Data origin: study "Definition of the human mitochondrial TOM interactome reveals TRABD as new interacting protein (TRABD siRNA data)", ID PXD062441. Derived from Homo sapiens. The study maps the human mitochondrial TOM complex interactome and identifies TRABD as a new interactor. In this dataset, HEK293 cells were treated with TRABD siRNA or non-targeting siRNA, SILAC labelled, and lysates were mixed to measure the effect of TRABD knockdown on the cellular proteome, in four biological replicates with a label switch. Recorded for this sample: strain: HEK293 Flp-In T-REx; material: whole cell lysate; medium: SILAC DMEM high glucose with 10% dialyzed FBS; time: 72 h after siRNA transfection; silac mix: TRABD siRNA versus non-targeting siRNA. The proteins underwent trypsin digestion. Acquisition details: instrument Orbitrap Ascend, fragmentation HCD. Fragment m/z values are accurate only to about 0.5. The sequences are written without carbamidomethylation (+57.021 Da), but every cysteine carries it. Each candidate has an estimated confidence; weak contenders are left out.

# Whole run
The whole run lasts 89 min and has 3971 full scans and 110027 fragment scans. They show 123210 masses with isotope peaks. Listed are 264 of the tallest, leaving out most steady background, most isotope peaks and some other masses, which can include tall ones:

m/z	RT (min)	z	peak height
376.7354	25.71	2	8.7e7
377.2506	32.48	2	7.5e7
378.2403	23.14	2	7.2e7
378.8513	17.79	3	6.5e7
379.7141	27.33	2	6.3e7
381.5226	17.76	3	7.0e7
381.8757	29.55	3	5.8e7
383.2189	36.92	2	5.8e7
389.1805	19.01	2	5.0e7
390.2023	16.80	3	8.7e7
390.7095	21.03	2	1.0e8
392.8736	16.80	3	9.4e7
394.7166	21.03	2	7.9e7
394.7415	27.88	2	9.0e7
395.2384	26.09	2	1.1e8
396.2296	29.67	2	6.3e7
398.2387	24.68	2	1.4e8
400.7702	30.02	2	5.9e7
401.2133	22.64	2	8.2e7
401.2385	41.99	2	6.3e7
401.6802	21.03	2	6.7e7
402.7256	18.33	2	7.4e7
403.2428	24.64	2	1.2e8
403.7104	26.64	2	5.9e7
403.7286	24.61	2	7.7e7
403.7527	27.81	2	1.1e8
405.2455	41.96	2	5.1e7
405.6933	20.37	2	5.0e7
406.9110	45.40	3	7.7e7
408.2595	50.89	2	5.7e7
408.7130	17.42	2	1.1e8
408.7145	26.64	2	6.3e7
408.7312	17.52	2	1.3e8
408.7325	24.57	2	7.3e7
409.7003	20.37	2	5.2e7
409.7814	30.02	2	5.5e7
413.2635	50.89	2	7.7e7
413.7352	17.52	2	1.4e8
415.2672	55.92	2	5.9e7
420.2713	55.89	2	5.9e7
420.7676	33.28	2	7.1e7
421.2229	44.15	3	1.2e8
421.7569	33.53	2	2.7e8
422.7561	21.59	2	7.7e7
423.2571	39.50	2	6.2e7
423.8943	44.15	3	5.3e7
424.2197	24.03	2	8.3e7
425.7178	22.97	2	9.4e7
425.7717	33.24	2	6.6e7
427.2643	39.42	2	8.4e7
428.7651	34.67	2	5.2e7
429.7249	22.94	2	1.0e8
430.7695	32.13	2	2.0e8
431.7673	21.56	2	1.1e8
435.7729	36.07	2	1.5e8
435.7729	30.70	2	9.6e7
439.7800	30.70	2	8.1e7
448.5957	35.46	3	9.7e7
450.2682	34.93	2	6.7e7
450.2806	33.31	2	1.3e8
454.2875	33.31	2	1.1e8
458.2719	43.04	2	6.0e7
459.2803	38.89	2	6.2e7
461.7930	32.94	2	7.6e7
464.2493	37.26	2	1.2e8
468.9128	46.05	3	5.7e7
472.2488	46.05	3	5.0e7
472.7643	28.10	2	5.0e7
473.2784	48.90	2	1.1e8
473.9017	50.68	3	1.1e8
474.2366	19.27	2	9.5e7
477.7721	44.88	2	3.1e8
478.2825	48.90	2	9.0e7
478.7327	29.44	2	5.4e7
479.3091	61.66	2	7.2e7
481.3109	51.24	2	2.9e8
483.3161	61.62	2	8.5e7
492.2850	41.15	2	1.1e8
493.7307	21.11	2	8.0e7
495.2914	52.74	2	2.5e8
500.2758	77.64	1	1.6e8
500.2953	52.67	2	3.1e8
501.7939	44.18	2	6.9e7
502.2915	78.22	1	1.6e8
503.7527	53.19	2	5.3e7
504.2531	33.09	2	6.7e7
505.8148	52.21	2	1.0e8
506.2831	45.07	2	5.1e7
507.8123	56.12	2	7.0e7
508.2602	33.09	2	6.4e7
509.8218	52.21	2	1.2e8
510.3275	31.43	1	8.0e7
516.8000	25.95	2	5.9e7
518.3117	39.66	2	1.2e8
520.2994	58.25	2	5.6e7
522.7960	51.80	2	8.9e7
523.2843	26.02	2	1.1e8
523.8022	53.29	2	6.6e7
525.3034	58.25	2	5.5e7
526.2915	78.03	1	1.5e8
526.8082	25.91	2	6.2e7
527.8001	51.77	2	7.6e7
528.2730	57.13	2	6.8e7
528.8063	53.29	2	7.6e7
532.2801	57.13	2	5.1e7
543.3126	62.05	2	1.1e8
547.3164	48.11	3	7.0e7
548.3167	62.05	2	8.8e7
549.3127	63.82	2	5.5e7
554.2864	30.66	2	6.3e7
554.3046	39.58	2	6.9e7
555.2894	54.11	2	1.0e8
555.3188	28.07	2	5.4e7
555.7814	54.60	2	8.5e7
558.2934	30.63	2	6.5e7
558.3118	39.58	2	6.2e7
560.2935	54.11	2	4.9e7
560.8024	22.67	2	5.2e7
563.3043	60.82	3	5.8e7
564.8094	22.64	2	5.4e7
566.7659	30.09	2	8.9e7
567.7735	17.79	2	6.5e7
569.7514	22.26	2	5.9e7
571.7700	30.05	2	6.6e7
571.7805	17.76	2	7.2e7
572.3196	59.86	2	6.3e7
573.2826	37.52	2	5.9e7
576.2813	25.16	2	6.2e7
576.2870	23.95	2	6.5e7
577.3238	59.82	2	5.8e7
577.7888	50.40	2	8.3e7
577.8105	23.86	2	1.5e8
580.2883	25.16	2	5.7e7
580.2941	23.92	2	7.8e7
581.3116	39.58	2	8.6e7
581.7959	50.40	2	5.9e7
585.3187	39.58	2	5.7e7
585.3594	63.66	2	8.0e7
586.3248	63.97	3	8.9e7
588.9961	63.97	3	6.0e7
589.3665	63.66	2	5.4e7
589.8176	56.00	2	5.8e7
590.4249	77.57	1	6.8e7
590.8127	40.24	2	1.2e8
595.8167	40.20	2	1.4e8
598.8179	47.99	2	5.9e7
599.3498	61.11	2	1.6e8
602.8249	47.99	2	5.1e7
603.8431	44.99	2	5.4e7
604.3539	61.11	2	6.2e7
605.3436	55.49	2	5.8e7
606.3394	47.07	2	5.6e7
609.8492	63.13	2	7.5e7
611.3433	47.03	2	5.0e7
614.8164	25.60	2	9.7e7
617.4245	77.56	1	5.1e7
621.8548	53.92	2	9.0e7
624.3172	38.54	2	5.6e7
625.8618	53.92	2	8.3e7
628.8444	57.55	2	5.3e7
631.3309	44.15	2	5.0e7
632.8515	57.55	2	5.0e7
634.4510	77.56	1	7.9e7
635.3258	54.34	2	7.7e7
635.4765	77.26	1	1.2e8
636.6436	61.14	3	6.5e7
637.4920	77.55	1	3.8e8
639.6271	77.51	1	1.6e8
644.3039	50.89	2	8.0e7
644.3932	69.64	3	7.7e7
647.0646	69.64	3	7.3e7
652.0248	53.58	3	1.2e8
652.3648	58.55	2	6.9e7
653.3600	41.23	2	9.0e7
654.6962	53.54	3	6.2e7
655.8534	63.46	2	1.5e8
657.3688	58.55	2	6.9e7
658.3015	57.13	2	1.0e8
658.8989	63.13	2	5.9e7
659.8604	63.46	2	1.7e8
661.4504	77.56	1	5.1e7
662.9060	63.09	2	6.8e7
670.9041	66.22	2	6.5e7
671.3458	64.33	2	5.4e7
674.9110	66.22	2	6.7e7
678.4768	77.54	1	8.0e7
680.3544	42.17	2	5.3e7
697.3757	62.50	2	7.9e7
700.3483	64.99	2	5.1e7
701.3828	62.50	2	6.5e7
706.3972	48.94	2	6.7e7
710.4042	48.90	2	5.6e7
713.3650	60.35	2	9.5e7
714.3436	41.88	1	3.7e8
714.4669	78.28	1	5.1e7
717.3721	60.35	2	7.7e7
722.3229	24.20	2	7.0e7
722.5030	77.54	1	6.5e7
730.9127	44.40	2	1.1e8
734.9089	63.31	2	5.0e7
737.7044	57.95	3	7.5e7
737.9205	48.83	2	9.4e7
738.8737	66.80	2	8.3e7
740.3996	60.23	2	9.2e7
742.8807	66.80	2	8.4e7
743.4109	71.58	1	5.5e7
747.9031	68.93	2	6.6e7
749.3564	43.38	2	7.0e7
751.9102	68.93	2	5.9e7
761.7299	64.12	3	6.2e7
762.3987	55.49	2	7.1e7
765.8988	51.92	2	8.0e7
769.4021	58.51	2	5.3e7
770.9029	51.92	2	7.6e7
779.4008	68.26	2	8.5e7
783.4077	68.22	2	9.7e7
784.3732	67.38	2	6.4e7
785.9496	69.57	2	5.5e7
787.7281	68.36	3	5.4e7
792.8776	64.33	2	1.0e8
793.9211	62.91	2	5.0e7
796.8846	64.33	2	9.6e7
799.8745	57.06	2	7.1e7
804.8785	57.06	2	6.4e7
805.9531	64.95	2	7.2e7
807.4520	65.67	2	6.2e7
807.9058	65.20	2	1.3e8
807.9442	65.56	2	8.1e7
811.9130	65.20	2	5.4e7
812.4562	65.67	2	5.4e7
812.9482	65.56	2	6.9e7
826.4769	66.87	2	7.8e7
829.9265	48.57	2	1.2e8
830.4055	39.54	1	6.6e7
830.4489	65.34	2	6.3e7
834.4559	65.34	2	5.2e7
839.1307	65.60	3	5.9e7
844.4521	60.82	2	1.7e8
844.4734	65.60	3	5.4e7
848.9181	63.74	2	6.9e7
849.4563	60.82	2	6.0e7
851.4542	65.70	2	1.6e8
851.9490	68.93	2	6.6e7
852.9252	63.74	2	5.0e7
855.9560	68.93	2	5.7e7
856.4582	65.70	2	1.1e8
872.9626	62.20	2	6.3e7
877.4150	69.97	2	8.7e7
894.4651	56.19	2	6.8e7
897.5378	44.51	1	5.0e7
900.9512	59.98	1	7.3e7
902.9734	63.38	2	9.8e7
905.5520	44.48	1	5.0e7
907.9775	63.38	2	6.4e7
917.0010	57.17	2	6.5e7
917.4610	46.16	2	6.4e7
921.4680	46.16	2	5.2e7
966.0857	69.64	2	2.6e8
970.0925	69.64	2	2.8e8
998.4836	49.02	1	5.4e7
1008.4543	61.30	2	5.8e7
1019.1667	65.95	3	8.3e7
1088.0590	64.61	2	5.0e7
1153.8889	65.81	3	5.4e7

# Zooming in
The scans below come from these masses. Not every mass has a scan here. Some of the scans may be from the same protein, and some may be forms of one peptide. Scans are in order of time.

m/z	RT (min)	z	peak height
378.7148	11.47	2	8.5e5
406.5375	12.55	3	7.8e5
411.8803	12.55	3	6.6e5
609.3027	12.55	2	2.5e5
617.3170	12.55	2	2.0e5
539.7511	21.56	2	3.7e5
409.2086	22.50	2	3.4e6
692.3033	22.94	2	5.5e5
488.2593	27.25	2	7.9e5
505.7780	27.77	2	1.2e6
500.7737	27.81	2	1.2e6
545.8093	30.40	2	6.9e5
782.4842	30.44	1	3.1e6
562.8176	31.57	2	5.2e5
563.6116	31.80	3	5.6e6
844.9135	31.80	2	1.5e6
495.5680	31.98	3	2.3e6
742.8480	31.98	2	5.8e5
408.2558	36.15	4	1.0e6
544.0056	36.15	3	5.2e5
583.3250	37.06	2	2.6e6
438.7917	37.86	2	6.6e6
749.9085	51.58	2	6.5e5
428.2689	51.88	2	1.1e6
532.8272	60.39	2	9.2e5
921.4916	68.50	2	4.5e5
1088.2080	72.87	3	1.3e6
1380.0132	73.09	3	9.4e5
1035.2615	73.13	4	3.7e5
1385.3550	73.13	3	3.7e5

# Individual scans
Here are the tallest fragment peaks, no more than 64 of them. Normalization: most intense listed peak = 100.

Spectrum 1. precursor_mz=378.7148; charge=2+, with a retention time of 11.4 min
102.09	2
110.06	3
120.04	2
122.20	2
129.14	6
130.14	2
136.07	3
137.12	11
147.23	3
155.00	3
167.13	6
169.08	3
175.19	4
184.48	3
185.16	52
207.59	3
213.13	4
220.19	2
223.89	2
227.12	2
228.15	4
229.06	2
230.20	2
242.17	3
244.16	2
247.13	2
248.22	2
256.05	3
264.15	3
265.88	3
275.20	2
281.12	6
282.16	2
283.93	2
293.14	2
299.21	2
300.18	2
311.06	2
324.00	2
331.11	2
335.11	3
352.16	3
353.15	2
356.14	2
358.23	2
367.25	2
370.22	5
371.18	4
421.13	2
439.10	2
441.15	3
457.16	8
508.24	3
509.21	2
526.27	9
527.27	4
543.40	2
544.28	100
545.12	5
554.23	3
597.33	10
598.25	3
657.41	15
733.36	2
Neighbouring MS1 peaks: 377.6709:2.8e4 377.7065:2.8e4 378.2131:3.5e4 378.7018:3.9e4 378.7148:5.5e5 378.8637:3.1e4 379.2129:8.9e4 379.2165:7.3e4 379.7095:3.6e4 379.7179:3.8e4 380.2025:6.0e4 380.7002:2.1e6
Sequence: VISSANR[+10.0083]
Probability correct: 99%
Lower-ranked matches: none close
From: Large ribosomal subunit protein uL2 (RPL8, P62917)
Ions assigned: y2 at 299.21, y4 at 457.16, y5 at 544.28, y6 at 657.41, b2 at 213.13, y1-H2O at 167.13, y2-H2O at 281.12, y3-H2O at 352.16, y5-H2O at 526.27, b6-H2O at 554.23, y1 or a2 at 185.16, y5 iso1 at 545.12

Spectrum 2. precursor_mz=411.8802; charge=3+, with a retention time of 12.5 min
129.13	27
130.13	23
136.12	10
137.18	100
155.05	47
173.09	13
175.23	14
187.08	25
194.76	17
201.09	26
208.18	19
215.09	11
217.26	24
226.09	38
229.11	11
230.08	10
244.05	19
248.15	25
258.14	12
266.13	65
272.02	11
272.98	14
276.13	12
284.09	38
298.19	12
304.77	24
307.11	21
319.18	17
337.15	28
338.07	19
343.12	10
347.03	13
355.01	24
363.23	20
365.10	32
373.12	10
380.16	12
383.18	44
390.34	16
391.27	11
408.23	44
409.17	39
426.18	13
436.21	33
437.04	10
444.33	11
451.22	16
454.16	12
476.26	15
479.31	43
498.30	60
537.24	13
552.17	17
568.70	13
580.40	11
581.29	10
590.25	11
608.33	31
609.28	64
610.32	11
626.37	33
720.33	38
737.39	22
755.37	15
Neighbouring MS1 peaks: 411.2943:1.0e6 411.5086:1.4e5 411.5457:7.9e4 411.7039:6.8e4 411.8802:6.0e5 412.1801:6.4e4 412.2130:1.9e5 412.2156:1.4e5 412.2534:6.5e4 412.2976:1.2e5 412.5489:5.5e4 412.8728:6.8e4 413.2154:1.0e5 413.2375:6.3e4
Sequence: AK[+8.0142]EAAEQDVEK[+8.0142]
Probability correct: 99%
Lower-ranked matches: none close
From: Large ribosomal subunit protein eL13 (RPL13, P26373)
Ions assigned: y1 at 155.05, y2 at 284.09, y3 at 383.18, y4 at 498.30, y5 at 626.37, y6 at 755.37, b2 at 208.18, b3 at 337.15, b4 at 408.23, b5 at 479.31, b6 at 608.33, b8++ at 426.18, y1-H2O at 137.18, b3-H2O at 319.18, b6-H2O at 590.25, b6++ or y5-H2O++ at 304.77

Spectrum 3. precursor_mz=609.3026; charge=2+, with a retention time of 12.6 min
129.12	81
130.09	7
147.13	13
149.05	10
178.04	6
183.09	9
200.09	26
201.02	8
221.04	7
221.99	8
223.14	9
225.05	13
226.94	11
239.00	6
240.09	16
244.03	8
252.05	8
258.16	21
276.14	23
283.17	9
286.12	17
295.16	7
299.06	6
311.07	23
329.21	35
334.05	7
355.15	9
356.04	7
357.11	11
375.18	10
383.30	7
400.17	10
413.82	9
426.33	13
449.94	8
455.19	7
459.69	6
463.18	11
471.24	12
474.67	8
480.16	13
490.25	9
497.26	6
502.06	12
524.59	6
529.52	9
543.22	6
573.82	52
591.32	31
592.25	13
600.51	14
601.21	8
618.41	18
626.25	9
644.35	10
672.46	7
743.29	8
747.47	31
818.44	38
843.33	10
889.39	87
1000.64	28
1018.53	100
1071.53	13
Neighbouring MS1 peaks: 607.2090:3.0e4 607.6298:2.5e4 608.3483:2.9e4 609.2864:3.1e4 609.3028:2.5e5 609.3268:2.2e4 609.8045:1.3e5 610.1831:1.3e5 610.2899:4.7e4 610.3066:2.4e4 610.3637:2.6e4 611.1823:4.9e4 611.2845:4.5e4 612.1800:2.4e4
Sequence: AKEAAEQDVEK
Probability correct: 99%
Lower-ranked matches: none close
From: Large ribosomal subunit protein eL13 (RPL13, P26373)
Ions assigned: y1 at 147.13, y2 at 276.14, y3 at 375.18, y4 at 490.25, y5 at 618.41, y6 at 747.47, y7 at 818.44, y8 at 889.39, y9 at 1018.53, y10++ at 573.82, b2 at 200.09, b3 at 329.21, b4 at 400.17, b5 at 471.24, b8 at 843.33, b10 at 1071.53, y1-H2O at 129.12, y2-H2O at 258.16, b2-NH3 at 183.09, b4-NH3 at 383.30, prec-H2O++ at 600.51

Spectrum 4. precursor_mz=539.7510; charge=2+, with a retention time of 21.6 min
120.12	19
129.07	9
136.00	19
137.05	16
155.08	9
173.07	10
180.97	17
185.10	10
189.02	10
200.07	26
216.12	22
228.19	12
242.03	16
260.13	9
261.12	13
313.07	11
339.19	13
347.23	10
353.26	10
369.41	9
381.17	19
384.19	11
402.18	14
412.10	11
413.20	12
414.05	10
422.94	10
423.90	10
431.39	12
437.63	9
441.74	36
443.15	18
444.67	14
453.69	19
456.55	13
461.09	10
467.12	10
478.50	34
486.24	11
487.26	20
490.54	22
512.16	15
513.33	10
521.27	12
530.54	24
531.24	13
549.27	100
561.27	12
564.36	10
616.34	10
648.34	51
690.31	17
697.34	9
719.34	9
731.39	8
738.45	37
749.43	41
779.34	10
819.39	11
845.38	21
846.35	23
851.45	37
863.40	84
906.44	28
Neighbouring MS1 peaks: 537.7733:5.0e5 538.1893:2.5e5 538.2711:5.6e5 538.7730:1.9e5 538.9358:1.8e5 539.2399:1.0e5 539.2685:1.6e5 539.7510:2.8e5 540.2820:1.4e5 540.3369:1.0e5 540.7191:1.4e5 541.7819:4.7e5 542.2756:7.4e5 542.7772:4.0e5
Sequence: SQNTVFCGR[+10.0083]
Probability correct: 99%
Lower-ranked matches: none close
From: THO complex subunit 1 (THOC1, Q96FV9)
Ions assigned: y1 at 185.10, y2 at 242.03, y3 at 402.18, y4 at 549.27, y5 at 648.34, y6 at 749.43, y7 at 863.40, b2 at 216.12, y3-H2O at 384.19, y6-H2O at 731.39, y7-H2O at 845.38, y7-NH3 at 846.35, b3-NH3 at 313.07, b4-H2O at 413.20, b7-H2O at 819.39, F immonium at 120.12

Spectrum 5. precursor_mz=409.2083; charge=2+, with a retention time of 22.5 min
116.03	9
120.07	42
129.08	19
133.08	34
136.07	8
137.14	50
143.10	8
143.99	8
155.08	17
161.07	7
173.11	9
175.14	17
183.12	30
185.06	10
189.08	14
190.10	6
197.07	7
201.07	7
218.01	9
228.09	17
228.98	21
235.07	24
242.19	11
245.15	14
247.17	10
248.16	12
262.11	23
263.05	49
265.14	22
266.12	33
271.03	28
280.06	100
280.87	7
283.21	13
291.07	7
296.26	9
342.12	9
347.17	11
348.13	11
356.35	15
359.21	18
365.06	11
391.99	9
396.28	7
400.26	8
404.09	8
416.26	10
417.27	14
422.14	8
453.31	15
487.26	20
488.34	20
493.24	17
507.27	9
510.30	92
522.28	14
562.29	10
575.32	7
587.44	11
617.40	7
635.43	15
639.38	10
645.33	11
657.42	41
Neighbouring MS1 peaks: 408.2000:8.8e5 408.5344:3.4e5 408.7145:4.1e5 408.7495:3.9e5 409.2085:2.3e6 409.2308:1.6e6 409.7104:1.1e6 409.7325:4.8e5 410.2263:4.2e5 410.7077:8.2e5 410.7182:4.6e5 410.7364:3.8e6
Sequence: CFGGLQK[+8.0142]
Probability correct: 99%
Lower-ranked matches: none close
From: S-formylglutathione hydrolase (ESD, P10768)
Ions assigned: y1 at 155.08, y2 at 283.21, y3 at 396.28, y4 at 453.31, y5 at 510.30, y6 at 657.42, b3 at 365.06, b4 at 422.14, y1-H2O at 137.14, y2-H2O at 265.14, b2-NH3 at 291.07, b3-H2O at 347.17, b4-H2O at 404.09, b6-H2O at 645.33, a1 at 133.08, a2 at 280.06, prec-H2O++ at 400.26, F immonium at 120.07

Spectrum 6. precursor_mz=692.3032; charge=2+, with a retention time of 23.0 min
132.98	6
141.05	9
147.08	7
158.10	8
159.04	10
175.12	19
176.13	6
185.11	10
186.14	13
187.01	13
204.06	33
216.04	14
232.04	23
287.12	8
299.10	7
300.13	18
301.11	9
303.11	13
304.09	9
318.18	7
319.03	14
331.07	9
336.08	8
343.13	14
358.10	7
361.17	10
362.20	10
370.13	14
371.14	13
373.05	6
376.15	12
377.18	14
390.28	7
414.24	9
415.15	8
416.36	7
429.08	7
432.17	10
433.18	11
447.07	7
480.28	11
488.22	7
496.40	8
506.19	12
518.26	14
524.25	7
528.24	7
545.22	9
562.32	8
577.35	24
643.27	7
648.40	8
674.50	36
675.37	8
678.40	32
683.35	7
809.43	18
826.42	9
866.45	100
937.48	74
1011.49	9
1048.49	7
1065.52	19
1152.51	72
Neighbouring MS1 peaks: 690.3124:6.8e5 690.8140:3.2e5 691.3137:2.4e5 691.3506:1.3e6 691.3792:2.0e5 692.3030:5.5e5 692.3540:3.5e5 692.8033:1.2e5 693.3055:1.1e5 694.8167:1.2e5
Sequence: CASQAGMTAYGTR[+10.0083]
Probability correct: 99%
Lower-ranked matches: none close
From: Calponin-3 (CNN3, Q15417)
Ions assigned: y1 at 185.11, y3 at 343.13, y4 at 506.19, y5 at 577.35, y6 at 678.40, y7 at 809.43, y8 at 866.45, y9 at 937.48, y10 at 1065.52, y11 at 1152.51, b2 at 232.04, b3 at 319.03, b4 at 447.07, b5 at 518.26, y4-H2O at 488.22, y10-NH3 at 1048.49, y10-H2O++ at 524.25, b4-H2O at 429.08, a1 at 132.98, a2 at 204.06, prec-H2O++ at 683.35

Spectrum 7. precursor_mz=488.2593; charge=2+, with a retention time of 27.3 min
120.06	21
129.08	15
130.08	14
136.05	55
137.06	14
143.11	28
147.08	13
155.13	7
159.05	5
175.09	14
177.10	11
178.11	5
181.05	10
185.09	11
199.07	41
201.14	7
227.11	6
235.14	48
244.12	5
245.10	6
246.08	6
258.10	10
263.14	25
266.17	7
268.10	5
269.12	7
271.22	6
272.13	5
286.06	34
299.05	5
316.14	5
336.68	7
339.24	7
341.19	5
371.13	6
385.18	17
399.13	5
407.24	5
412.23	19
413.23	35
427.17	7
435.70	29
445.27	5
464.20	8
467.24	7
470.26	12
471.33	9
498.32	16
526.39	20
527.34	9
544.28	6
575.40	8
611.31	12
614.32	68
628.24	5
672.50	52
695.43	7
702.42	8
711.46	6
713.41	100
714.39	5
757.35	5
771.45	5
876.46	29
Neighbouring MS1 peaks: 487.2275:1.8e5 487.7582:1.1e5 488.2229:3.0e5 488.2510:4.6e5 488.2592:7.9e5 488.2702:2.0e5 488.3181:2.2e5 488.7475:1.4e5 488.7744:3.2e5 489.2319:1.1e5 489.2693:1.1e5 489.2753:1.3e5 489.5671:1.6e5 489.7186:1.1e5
Sequence: VYVSDNIR[+10.0083]
Probability correct: 99%
Lower-ranked matches: none close
From: Nuclear pore membrane glycoprotein 210 (NUP210, Q8TEM1)
Ions assigned: y1 at 185.09, y3 at 412.23, y5 at 614.32, y6 at 713.41, y7 at 876.46, b2 at 263.14, y6-H2O at 695.43, b2-H2O at 245.10, a2 at 235.14, Y immonium at 136.05, y6 iso1 at 714.39

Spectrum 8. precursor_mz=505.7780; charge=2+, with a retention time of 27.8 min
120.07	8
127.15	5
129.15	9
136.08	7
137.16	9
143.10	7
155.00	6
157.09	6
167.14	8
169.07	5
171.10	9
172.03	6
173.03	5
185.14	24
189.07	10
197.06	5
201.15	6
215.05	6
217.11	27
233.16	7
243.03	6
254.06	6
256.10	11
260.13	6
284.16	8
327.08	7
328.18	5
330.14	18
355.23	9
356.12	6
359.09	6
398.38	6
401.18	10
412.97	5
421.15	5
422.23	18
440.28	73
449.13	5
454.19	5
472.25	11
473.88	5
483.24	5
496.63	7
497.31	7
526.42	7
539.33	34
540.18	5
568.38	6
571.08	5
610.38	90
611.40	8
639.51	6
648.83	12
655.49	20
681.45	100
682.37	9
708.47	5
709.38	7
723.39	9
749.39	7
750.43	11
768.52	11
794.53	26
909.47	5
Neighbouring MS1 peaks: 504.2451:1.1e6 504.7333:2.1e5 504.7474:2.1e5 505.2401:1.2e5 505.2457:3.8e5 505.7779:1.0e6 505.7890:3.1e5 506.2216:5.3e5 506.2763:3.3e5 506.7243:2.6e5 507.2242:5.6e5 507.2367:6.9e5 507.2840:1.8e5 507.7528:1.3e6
Sequence: TDLAAVPASR[+10.0083]
Probability correct: 99%
Lower-ranked matches: none close
From: Isovaleryl-CoA dehydrogenase, mitochondrial (IVD, P26440)
Ions assigned: y1 at 185.14, y4 at 440.28, y5 at 539.33, y6 at 610.38, y7 at 681.45, y8 at 794.53, y9 at 909.47, b2 at 217.11, b3 at 330.14, b4 at 401.18, b5 at 472.25, y1-H2O at 167.14, y4-H2O at 422.23, b5-H2O at 454.19, a2 at 189.07, y5 iso1 at 540.18, y6 iso1 at 611.40, y7 iso1 at 682.37

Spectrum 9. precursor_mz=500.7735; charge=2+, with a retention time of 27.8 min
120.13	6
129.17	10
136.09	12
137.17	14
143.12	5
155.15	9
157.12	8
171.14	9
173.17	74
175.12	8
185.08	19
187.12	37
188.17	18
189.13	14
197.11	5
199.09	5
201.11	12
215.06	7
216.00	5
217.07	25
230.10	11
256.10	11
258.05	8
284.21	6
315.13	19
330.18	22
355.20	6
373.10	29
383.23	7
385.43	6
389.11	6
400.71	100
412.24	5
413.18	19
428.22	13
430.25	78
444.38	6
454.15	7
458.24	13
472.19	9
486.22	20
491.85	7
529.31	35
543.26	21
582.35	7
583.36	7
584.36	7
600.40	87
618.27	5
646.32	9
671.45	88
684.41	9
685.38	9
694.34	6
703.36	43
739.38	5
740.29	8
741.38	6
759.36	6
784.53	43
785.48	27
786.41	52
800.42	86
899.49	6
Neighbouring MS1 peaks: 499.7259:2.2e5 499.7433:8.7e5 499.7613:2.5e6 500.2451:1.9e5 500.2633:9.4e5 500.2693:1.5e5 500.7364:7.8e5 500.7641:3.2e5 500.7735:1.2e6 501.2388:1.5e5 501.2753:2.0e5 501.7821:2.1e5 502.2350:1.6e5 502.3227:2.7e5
Relative to scan 8, the neutral mass is about 10.01 Da lighter. Recurring here: that scan's b2, b3 and b5. Shifted by that mass: that scan's y1 to 175.12, y4 to 430.25, y5 to 529.31, y6 to 600.40, y7 to 671.45.
Sequence: TDLAAVPASR
Probability correct: 99%
Lower-ranked matches: none close
From: Isovaleryl-CoA dehydrogenase, mitochondrial (IVD, P26440)
Ions assigned: y1 at 175.12, y4 at 430.25, y5 at 529.31, y6 at 600.40, y7 at 671.45, y8 at 784.53, y9 at 899.49, b2 at 217.07, b3 at 330.18, b5 at 472.19, b8 at 739.38, y1-H2O at 157.12, y3-H2O at 315.13, y4-H2O at 412.24, y4-NH3 at 413.18, y6-H2O at 582.35, b2-H2O at 199.09, b4-H2O at 383.23, b5-H2O at 454.15, prec-H2O++ at 491.85, y8 iso1 at 785.48

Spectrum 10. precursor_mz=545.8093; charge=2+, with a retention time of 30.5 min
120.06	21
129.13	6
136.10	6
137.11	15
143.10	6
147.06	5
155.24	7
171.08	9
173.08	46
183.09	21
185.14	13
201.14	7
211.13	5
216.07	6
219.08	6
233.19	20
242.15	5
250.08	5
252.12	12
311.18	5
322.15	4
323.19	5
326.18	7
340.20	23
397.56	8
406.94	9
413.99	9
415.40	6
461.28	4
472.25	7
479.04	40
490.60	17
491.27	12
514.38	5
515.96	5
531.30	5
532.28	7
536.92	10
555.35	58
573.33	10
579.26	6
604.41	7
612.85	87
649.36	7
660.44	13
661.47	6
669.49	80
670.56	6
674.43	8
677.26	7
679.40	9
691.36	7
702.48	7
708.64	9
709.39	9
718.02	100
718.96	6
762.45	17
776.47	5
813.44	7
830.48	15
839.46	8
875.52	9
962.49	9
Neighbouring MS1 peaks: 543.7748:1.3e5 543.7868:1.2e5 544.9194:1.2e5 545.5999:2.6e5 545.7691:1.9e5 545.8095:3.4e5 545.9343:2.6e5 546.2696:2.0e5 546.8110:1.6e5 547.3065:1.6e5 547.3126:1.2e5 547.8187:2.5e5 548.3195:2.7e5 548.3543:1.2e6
Sequence: FLQEHLAPK[+8.0142]
Probability correct: 90%
Lower-ranked matches: none close
From: Isovaleryl-CoA dehydrogenase, mitochondrial (IVD, P26440)
Ions assigned: y1 at 155.24, y2 at 252.12, y3 at 323.19, y5 at 573.33, y6 at 702.48, y7 at 830.48, y8++ at 472.25, b7 at 839.46, y1-H2O at 137.11, y7-NH3 at 813.44, y7-H2O++ at 406.94, a2 at 233.19, prec-H2O++ at 536.92

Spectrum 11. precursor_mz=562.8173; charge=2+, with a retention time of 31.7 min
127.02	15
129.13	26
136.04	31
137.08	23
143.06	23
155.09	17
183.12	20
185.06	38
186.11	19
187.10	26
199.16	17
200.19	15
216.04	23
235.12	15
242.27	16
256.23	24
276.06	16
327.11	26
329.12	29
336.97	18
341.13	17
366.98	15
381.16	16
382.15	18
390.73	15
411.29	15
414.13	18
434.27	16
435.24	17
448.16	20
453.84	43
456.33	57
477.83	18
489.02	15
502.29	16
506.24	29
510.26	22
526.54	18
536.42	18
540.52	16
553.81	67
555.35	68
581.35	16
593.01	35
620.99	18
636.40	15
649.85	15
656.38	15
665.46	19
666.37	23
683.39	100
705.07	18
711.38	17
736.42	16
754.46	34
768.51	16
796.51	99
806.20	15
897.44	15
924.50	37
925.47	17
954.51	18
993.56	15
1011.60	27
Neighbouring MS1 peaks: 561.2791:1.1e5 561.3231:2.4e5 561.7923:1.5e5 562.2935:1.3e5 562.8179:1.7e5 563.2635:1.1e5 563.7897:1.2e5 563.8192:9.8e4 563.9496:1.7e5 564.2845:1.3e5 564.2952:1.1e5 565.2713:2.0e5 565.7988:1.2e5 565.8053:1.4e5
Sequence: LSQLQVEAAR[+10.0083]
Probability correct: 99%
Lower-ranked matches: none close
From: RNA-binding protein 27 (RBM27, Q9P2N5)
Ions assigned: y1 at 185.06, y2 at 256.23, y3 at 327.11, y4 at 456.33, y5 at 555.35, y6 at 683.39, y7 at 796.51, y8 at 924.50, y9 at 1011.60, b3 at 329.12, y6-NH3 at 666.37, y9-H2O at 993.56, b2-H2O at 183.12, prec-H2O++ at 553.81, y8 iso1 at 925.47

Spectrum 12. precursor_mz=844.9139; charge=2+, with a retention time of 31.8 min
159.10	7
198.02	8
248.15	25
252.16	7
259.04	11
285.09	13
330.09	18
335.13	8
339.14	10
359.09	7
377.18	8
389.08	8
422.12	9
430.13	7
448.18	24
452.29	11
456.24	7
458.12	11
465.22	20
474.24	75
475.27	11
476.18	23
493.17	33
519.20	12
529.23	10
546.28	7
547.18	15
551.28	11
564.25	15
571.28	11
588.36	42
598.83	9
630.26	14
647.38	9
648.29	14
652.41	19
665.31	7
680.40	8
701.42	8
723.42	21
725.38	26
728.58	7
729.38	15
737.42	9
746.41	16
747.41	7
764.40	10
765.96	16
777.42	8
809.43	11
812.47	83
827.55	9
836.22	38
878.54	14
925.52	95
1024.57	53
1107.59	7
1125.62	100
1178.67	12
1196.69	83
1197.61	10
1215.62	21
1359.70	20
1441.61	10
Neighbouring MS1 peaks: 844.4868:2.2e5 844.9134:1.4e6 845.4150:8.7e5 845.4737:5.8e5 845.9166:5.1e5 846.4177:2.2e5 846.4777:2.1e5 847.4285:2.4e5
Sequence: ASGNYATVISHNPETK
Probability correct: 99%
Lower-ranked matches: none close
From: Large ribosomal subunit protein uL2 (RPL8, P62917)
Ions assigned: y2 at 248.15, y3 at 377.18, y4 at 474.24, y5 at 588.36, y6 at 725.38, y7 at 812.47, y8 at 925.52, y9 at 1024.57, y10 at 1125.62, y11 at 1196.69, y11++ at 598.83, y12 at 1359.70, y12++ at 680.40, y13++ at 737.42, y14++ at 765.96, y15++ at 809.43, b2 at 159.10, b4 at 330.09, b5 at 493.17, b6 at 564.25, b7 at 665.31, b8 at 764.40, b11++ at 551.28, b12 at 1215.62, b14 at 1441.61, y3-H2O at 359.09, y4-H2O at 456.24, y5-NH3 at 571.28, y10-H2O at 1107.59, y11-H2O at 1178.67, y13-H2O++ at 728.58, b3-H2O at 198.02, b5-NH3 at 476.18, b6-H2O at 546.28, b6-NH3 at 547.18, b7-H2O at 647.38, b7-NH3 at 648.29, b8-H2O at 746.41, a5 at 465.22, prec-H2O++ at 836.22

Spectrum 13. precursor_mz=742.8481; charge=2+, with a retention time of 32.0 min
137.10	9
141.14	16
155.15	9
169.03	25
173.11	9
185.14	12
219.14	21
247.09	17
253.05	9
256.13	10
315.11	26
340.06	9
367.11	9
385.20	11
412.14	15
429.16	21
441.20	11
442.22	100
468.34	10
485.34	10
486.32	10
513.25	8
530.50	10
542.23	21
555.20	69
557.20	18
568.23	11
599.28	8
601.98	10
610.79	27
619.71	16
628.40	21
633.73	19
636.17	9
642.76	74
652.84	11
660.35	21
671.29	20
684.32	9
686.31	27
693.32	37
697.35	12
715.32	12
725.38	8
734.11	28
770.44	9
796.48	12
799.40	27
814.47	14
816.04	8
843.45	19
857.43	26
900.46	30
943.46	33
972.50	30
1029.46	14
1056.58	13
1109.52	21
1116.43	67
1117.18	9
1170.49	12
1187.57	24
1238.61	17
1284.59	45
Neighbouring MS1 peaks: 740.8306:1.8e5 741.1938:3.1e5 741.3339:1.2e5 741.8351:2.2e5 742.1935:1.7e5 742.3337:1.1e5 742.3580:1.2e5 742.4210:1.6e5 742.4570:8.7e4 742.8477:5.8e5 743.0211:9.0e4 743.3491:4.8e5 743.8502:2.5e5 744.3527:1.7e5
Sequence: VFEHDSVELNCK[+8.0142]
Probability correct: 99%
Lower-ranked matches: none close
From: S-formylglutathione hydrolase (ESD, P10768)
Ions assigned: y1 at 155.15, y2 at 315.11, y3 at 429.16, y4 at 542.23, y5 at 671.29, y6 at 770.44, y7 at 857.43, y8 at 972.50, y9 at 1109.52, y9++ at 555.20, y10 at 1238.61, y11++ at 693.32, b2 at 247.09, b4 at 513.25, b5 at 628.40, b6 at 715.32, b7 at 814.47, b8 at 943.46, b9 at 1056.58, b10 at 1170.49, y1-H2O at 137.10, y3-NH3 at 412.14, b6-H2O at 697.35, a2 at 219.14, a4 at 485.34, prec-H2O++ at 734.11

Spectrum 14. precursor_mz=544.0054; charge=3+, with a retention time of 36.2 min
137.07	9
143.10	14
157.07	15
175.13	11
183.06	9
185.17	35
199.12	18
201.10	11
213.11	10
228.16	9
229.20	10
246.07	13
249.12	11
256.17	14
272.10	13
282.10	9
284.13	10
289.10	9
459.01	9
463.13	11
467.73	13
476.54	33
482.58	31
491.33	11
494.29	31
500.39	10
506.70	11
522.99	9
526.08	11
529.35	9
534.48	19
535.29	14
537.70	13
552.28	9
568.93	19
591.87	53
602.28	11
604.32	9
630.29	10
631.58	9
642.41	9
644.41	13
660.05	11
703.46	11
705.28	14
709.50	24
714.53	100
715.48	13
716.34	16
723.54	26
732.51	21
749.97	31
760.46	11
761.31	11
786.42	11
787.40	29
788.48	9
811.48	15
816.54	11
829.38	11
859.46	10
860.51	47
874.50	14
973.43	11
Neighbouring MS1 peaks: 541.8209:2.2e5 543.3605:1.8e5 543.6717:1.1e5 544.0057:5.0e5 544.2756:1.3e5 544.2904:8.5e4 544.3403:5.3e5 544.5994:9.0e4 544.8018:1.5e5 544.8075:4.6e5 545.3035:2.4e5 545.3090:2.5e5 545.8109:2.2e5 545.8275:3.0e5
Sequence: IAPR[+10.0083]PASGPIR[+10.0083]PIVR[+10.0083]
Probability correct: 99%
Lower-ranked matches: none close
From: Large ribosomal subunit protein eL13 (RPL13, P26373)
Ions assigned: y2 at 284.13, y4 at 494.29, y11++ at 591.87, b3 at 282.10, b7 at 703.46, b8 at 760.46, b11++ at 568.93, y14-H2O++ at 749.97, a2 at 157.07, y1 or b2 at 185.17, y13+++ or b14+++ at 482.58, b14-H2O++ or y13-H2O++ at 714.53, y13++ or b14++ at 723.54

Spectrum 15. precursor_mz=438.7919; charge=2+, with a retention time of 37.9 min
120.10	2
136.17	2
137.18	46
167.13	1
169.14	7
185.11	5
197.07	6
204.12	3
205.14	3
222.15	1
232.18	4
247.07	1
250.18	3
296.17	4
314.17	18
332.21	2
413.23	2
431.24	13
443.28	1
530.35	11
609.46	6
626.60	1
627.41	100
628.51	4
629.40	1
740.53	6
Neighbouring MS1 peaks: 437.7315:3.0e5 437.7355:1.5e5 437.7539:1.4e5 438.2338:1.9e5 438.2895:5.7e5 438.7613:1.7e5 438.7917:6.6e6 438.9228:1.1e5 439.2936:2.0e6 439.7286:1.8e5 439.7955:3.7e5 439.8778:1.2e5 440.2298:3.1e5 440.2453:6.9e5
Sequence: K[+8.0142]IPVVFR[+10.0083]
Probability correct: 99%
Lower-ranked matches: none close
From: S-formylglutathione hydrolase (ESD, P10768)
Ions assigned: y1 at 185.11, y2 at 332.21, y3 at 431.24, y4 at 530.35, y5 at 627.41, y6 at 740.53, b2 at 250.18, y1-H2O at 167.13, y3-H2O at 413.23, y5-H2O at 609.46, b2-H2O at 232.18, y2-H2O or y5++ at 314.17, F immonium at 120.10, y5 iso1 at 628.51

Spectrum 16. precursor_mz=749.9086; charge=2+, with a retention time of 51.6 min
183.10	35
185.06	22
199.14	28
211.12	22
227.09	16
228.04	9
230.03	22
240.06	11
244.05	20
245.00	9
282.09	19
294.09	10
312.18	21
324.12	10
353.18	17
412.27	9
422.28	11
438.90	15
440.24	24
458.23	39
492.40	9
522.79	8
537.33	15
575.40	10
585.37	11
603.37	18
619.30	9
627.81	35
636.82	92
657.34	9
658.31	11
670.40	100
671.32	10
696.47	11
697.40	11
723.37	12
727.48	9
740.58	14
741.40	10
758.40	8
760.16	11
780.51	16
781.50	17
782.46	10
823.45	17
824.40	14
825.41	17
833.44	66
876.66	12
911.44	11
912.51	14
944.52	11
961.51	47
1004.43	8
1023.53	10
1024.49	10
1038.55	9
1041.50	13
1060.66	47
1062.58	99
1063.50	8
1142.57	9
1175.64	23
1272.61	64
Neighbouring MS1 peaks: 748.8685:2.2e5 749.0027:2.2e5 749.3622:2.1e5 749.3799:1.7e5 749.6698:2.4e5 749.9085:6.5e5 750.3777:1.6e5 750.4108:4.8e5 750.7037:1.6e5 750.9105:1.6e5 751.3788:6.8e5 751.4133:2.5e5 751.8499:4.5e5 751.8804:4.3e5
Sequence: LLPLTQYPDSSVR[+10.0083]
Probability correct: 99%
Lower-ranked matches: none close
From: Protein HGH1 homolog (HGH1, Q9BTY7)
Ions assigned: y1 at 185.06, y4 at 458.23, y6 at 670.40, y7 at 833.44, y8 at 961.51, y9 at 1062.58, y10 at 1175.64, y11 at 1272.61, y11++ at 636.82, b2 at 227.09, b3 at 324.12, b9 at 1041.50, y4-H2O at 440.24, y8-NH3 at 944.52, y11-H2O++ at 627.81, b9-H2O at 1023.53, a2 at 199.14, y6 iso1 at 671.32, y9 iso1 at 1063.50

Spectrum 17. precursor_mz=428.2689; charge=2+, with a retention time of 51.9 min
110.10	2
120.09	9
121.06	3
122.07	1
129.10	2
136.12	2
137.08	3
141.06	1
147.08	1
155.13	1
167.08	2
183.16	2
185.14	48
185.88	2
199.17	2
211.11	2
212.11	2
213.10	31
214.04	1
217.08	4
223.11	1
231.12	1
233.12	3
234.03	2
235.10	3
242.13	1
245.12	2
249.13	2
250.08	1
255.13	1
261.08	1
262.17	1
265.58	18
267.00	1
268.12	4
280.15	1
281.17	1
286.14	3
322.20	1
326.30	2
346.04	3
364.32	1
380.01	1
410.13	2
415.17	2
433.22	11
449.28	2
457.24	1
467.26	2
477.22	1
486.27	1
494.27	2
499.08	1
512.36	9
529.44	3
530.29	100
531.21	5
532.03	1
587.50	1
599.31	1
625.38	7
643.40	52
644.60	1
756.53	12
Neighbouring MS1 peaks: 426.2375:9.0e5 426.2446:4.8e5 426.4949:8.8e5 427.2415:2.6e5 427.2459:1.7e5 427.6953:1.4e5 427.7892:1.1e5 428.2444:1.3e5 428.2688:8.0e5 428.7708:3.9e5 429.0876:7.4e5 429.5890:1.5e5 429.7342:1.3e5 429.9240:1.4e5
Sequence: VLLPFTR[+10.0083]
Probability correct: 99%
Lower-ranked matches: none close
From: Nuclear pore membrane glycoprotein 210 (NUP210, Q8TEM1)
Ions assigned: y2 at 286.14, y3 at 433.22, y4 at 530.29, y4++ at 265.58, y5 at 643.40, y6 at 756.53, b2 at 213.10, y1-H2O at 167.08, y2-H2O at 268.12, y4-H2O at 512.36, y5-H2O at 625.38, y1 or a2 at 185.14, F immonium at 120.09, y4 iso1 at 531.21, y5 iso1 at 644.60

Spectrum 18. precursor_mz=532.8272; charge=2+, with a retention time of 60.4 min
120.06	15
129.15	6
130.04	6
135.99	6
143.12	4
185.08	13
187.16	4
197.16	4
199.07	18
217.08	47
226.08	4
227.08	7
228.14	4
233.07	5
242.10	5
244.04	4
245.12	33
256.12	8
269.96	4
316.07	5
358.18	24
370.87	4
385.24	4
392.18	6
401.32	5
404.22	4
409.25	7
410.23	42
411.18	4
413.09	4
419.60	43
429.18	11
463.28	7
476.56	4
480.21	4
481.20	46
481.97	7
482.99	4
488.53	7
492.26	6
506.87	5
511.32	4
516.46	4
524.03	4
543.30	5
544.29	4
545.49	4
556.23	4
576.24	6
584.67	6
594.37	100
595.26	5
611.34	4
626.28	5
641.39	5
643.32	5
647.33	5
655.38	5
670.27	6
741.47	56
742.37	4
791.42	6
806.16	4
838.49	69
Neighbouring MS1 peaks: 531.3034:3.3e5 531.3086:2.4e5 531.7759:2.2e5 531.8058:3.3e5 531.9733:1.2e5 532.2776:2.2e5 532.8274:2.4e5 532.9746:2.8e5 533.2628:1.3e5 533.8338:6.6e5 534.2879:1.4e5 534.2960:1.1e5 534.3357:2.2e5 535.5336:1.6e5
Sequence: LLPFLAPGAR[+10.0083]
Probability correct: 99%
Lower-ranked matches: none close
From: Protein HGH1 homolog (HGH1, Q9BTY7)
Ions assigned: y1 at 185.08, y2 at 256.12, y4 at 410.23, y5 at 481.20, y6 at 594.37, y7 at 741.47, y8 at 838.49, y8++ at 419.60, b2 at 227.08, b6 at 655.38, y4-H2O at 392.18, y5-H2O at 463.28, b8-H2O at 791.42, a2 at 199.07, F immonium at 120.06, y4 iso1 at 411.18, y6 iso1 at 595.26, y7 iso1 at 742.37

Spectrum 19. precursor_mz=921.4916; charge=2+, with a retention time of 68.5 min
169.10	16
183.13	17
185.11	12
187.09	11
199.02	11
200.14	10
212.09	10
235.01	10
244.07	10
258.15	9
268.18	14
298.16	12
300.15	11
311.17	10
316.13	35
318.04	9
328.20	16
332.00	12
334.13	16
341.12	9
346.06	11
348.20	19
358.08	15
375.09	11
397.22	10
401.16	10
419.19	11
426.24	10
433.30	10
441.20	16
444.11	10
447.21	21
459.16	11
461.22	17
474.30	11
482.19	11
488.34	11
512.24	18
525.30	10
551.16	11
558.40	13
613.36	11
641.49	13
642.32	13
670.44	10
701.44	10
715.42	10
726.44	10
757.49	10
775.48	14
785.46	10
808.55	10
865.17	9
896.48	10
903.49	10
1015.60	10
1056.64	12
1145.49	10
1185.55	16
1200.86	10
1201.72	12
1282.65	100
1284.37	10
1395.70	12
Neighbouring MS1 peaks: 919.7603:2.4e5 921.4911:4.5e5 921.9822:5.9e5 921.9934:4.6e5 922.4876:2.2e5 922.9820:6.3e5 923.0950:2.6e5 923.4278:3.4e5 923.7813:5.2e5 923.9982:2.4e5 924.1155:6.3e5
Sequence: VSFLIPECGILSEELK[+8.0142]
Probability correct: 99%
Lower-ranked matches: none close
From: Ribonuclease P protein subunit p40 (RPP40, O75818)
Ions assigned: y2 at 268.18, y3 at 397.22, y5 at 613.36, y6 at 726.44, y8 at 896.48, y9 at 1056.64, y10 at 1185.55, y11 at 1282.65, y12 at 1395.70, b2 at 187.09, b3 at 334.13, b4 at 447.21, b2-H2O at 169.10, b3-H2O at 316.13, a4 at 419.19

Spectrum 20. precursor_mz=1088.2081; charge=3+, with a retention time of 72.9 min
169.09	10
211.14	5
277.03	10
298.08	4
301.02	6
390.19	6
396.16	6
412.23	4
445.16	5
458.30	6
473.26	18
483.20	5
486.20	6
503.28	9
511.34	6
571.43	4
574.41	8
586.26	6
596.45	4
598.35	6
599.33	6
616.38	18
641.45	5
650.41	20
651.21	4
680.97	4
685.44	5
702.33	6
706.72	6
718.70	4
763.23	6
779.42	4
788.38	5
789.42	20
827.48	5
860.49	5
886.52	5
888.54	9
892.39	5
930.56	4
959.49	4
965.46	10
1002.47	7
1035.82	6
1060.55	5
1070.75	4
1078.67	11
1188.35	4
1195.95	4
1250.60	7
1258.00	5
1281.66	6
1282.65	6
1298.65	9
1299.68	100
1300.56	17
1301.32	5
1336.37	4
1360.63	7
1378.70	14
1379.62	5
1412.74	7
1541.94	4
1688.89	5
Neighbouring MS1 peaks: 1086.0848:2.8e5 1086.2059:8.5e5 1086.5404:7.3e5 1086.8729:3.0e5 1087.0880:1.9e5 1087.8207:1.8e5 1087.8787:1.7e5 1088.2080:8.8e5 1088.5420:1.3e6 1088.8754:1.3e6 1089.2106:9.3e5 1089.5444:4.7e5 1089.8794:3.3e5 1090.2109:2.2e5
Sequence: FGGQLLSFDIGDQPVFEIPLSNVSQCTTGK[+8.0142]
Probability correct: 99%
Lower-ranked matches: none close
From: FACT complex subunit SSRP1 (SSRP1, Q08945)
Ions assigned: y5 at 574.41, y6 at 702.33, y7 at 789.42, y8 at 888.54, y9 at 1002.47, y12 at 1299.68, y12++ at 650.41, y13 at 1412.74, y14 at 1541.94, y15 at 1688.89, b4 at 390.19, b5 at 503.28, b6 at 616.38, b9 at 965.46, b12 at 1250.60, b13 at 1378.70, b22++ at 1188.35, b5-NH3 at 486.20, b6-H2O at 598.35, b7-H2O at 685.44, b10-H2O at 1060.55, b13-H2O at 1360.63, b25-H2O++ at 1336.37, b10 or b20-H2O++ at 1078.67, y12 iso1 at 1300.56, b13 iso1 at 1379.62

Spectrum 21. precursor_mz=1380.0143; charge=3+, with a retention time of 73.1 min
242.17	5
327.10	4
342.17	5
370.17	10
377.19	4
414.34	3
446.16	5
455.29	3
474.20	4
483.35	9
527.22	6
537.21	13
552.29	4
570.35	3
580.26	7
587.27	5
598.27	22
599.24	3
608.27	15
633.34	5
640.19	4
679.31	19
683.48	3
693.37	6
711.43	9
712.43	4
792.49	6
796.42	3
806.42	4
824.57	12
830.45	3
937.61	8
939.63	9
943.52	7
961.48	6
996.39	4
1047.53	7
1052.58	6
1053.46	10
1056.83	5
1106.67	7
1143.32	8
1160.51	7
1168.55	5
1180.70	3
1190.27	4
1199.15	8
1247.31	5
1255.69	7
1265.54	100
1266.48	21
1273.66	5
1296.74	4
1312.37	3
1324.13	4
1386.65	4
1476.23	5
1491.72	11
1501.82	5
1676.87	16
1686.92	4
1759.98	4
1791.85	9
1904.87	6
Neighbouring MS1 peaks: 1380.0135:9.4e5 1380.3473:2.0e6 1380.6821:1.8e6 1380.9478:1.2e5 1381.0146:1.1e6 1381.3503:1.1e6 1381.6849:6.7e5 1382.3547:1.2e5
Sequence: SYPGSQLDILIDQGKDDQFLLDGQLLPDNFIAACTEK
Probability correct: 90%
Lower-ranked matches: none close
From: S-formylglutathione hydrolase (ESD, P10768)
Ions assigned: y3 at 377.19, y4 at 537.21, y5 at 608.27, y6 at 679.31, y7 at 792.49, y8 at 939.63, y9 at 1053.46, y9++ at 527.22, y10 at 1168.55, y11 at 1265.54, y11++ at 633.34, y13 at 1491.72, y15 at 1676.87, y16 at 1791.85, y17 at 1904.87, y26++ at 1476.23, y31++ at 1759.98, b9 at 961.48, b24++ at 1324.13, b5-H2O at 474.20, b8-H2O at 830.45, b9-H2O at 943.52, y11 iso1 at 1266.48

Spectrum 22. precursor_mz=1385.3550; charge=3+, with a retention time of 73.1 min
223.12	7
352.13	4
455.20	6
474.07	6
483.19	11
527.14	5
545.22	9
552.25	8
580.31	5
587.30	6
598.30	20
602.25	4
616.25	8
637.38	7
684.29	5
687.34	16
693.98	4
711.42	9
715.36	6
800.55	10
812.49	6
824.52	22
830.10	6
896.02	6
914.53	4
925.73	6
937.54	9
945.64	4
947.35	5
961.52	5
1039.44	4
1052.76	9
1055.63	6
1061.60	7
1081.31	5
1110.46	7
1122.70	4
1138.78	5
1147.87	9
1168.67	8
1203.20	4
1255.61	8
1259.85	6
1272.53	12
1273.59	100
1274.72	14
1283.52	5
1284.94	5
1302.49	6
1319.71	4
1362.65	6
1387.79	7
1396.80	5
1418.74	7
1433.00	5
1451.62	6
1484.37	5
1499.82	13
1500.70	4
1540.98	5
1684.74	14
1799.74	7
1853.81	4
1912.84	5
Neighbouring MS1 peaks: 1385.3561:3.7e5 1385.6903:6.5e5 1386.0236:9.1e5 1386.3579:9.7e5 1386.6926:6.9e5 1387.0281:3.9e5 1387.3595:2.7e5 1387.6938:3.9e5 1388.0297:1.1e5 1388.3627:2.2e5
Sequence: SYPGSQLDILIDQGK[+8.0142]DDQFLLDGQLLPDNFIAACTEK[+8.0142]
Probability correct: 99%
Lower-ranked matches: none close
From: S-formylglutathione hydrolase (ESD, P10768)
Ions assigned: y4 at 545.22, y5 at 616.25, y6 at 687.34, y7 at 800.55, y8 at 947.35, y9 at 1061.60, y11 at 1273.59, y11++ at 637.38, y12++ at 693.98, y13 at 1499.82, y15 at 1684.74, y16 at 1799.74, y17 at 1912.84, y24++ at 1362.65, y26++ at 1484.37, y27++ at 1540.98, b9 at 961.52, b15++ at 812.49, b17 at 1853.81, y4-H2O at 527.14, y5-H2O at 598.30, b6-H2O at 602.25, b7-H2O at 715.36, a2 at 223.12, y11 iso1 at 1274.72, y13 iso1 at 1500.70

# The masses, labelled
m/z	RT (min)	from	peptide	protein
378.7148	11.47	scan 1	VISSANR[+10.0083]	RPL8
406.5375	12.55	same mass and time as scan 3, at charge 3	AKEAAEQDVEK	RPL13
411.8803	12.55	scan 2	AK[+8.0142]EAAEQDVEK[+8.0142]	RPL13
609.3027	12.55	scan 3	AKEAAEQDVEK	RPL13
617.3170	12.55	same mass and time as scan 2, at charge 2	AK[+8.0142]EAAEQDVEK[+8.0142]	RPL13
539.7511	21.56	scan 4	SQNTVFCGR[+10.0083]	THOC1
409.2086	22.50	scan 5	CFGGLQK[+8.0142]	ESD
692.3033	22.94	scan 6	CASQAGMTAYGTR[+10.0083]	CNN3
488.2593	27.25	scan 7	VYVSDNIR[+10.0083]	NUP210
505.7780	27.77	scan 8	TDLAAVPASR[+10.0083]	IVD
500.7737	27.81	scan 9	TDLAAVPASR	IVD
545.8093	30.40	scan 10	FLQEHLAPK[+8.0142]	IVD
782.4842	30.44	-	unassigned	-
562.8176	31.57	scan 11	LSQLQVEAAR[+10.0083]	RBM27
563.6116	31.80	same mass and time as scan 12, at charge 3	ASGNYATVISHNPETK	RPL8
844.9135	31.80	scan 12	ASGNYATVISHNPETK	RPL8
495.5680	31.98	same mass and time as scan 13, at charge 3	VFEHDSVELNCK[+8.0142]	ESD
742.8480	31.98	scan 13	VFEHDSVELNCK[+8.0142]	ESD
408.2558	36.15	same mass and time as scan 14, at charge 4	IAPR[+10.0083]PASGPIR[+10.0083]PIVR[+10.0083]	RPL13
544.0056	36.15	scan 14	IAPR[+10.0083]PASGPIR[+10.0083]PIVR[+10.0083]	RPL13
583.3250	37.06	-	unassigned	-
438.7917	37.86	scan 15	K[+8.0142]IPVVFR[+10.0083]	ESD
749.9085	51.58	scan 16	LLPLTQYPDSSVR[+10.0083]	HGH1
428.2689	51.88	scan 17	VLLPFTR[+10.0083]	NUP210
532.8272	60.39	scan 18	LLPFLAPGAR[+10.0083]	HGH1
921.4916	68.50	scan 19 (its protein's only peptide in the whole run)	VSFLIPECGILSEELK[+8.0142]	RPP40 (rests on one peptide)
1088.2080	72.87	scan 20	FGGQLLSFDIGDQPVFEIPLSNVSQCTTGK[+8.0142]	SSRP1
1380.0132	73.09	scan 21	SYPGSQLDILIDQGKDDQFLLDGQLLPDNFIAACTEK	ESD
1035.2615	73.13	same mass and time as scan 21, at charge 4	SYPGSQLDILIDQGKDDQFLLDGQLLPDNFIAACTEK	ESD
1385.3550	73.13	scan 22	SYPGSQLDILIDQGK[+8.0142]DDQFLLDGQLLPDNFIAACTEK[+8.0142]	ESD

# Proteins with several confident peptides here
- Scans 1 and 12: 2 peptides of Large ribosomal subunit protein uL2 (RPL8, P62917). These scans cover residues 129-144 and 157-163 of its 257 residues.
- Scans 2, 3 and 14: 2 peptides of Large ribosomal subunit protein eL13 (RPL13, P26373). These scans cover residues 46-60 and 199-209 of its 211 residues.
- Scans 5, 13, 15, 21 and 22: 4 peptides of S-formylglutathione hydrolase (ESD, P10768). These scans cover residues 11-29 and 210-253 of its 282 residues.
- Scans 7 and 17: 2 peptides of Nuclear pore membrane glycoprotein 210 (NUP210, Q8TEM1). These scans cover residues 33-39 and 380-387 of its 1887 residues.
- Scans 8, 9 and 10: 2 peptides of Isovaleryl-CoA dehydrogenase, mitochondrial (IVD, P26440). These scans cover residues 59-67 and 214-223 of its 426 residues.
- Scans 16 and 18: 2 peptides of Protein HGH1 homolog (HGH1, Q9BTY7). These scans cover residues 25-34 and 204-216 of its 390 residues.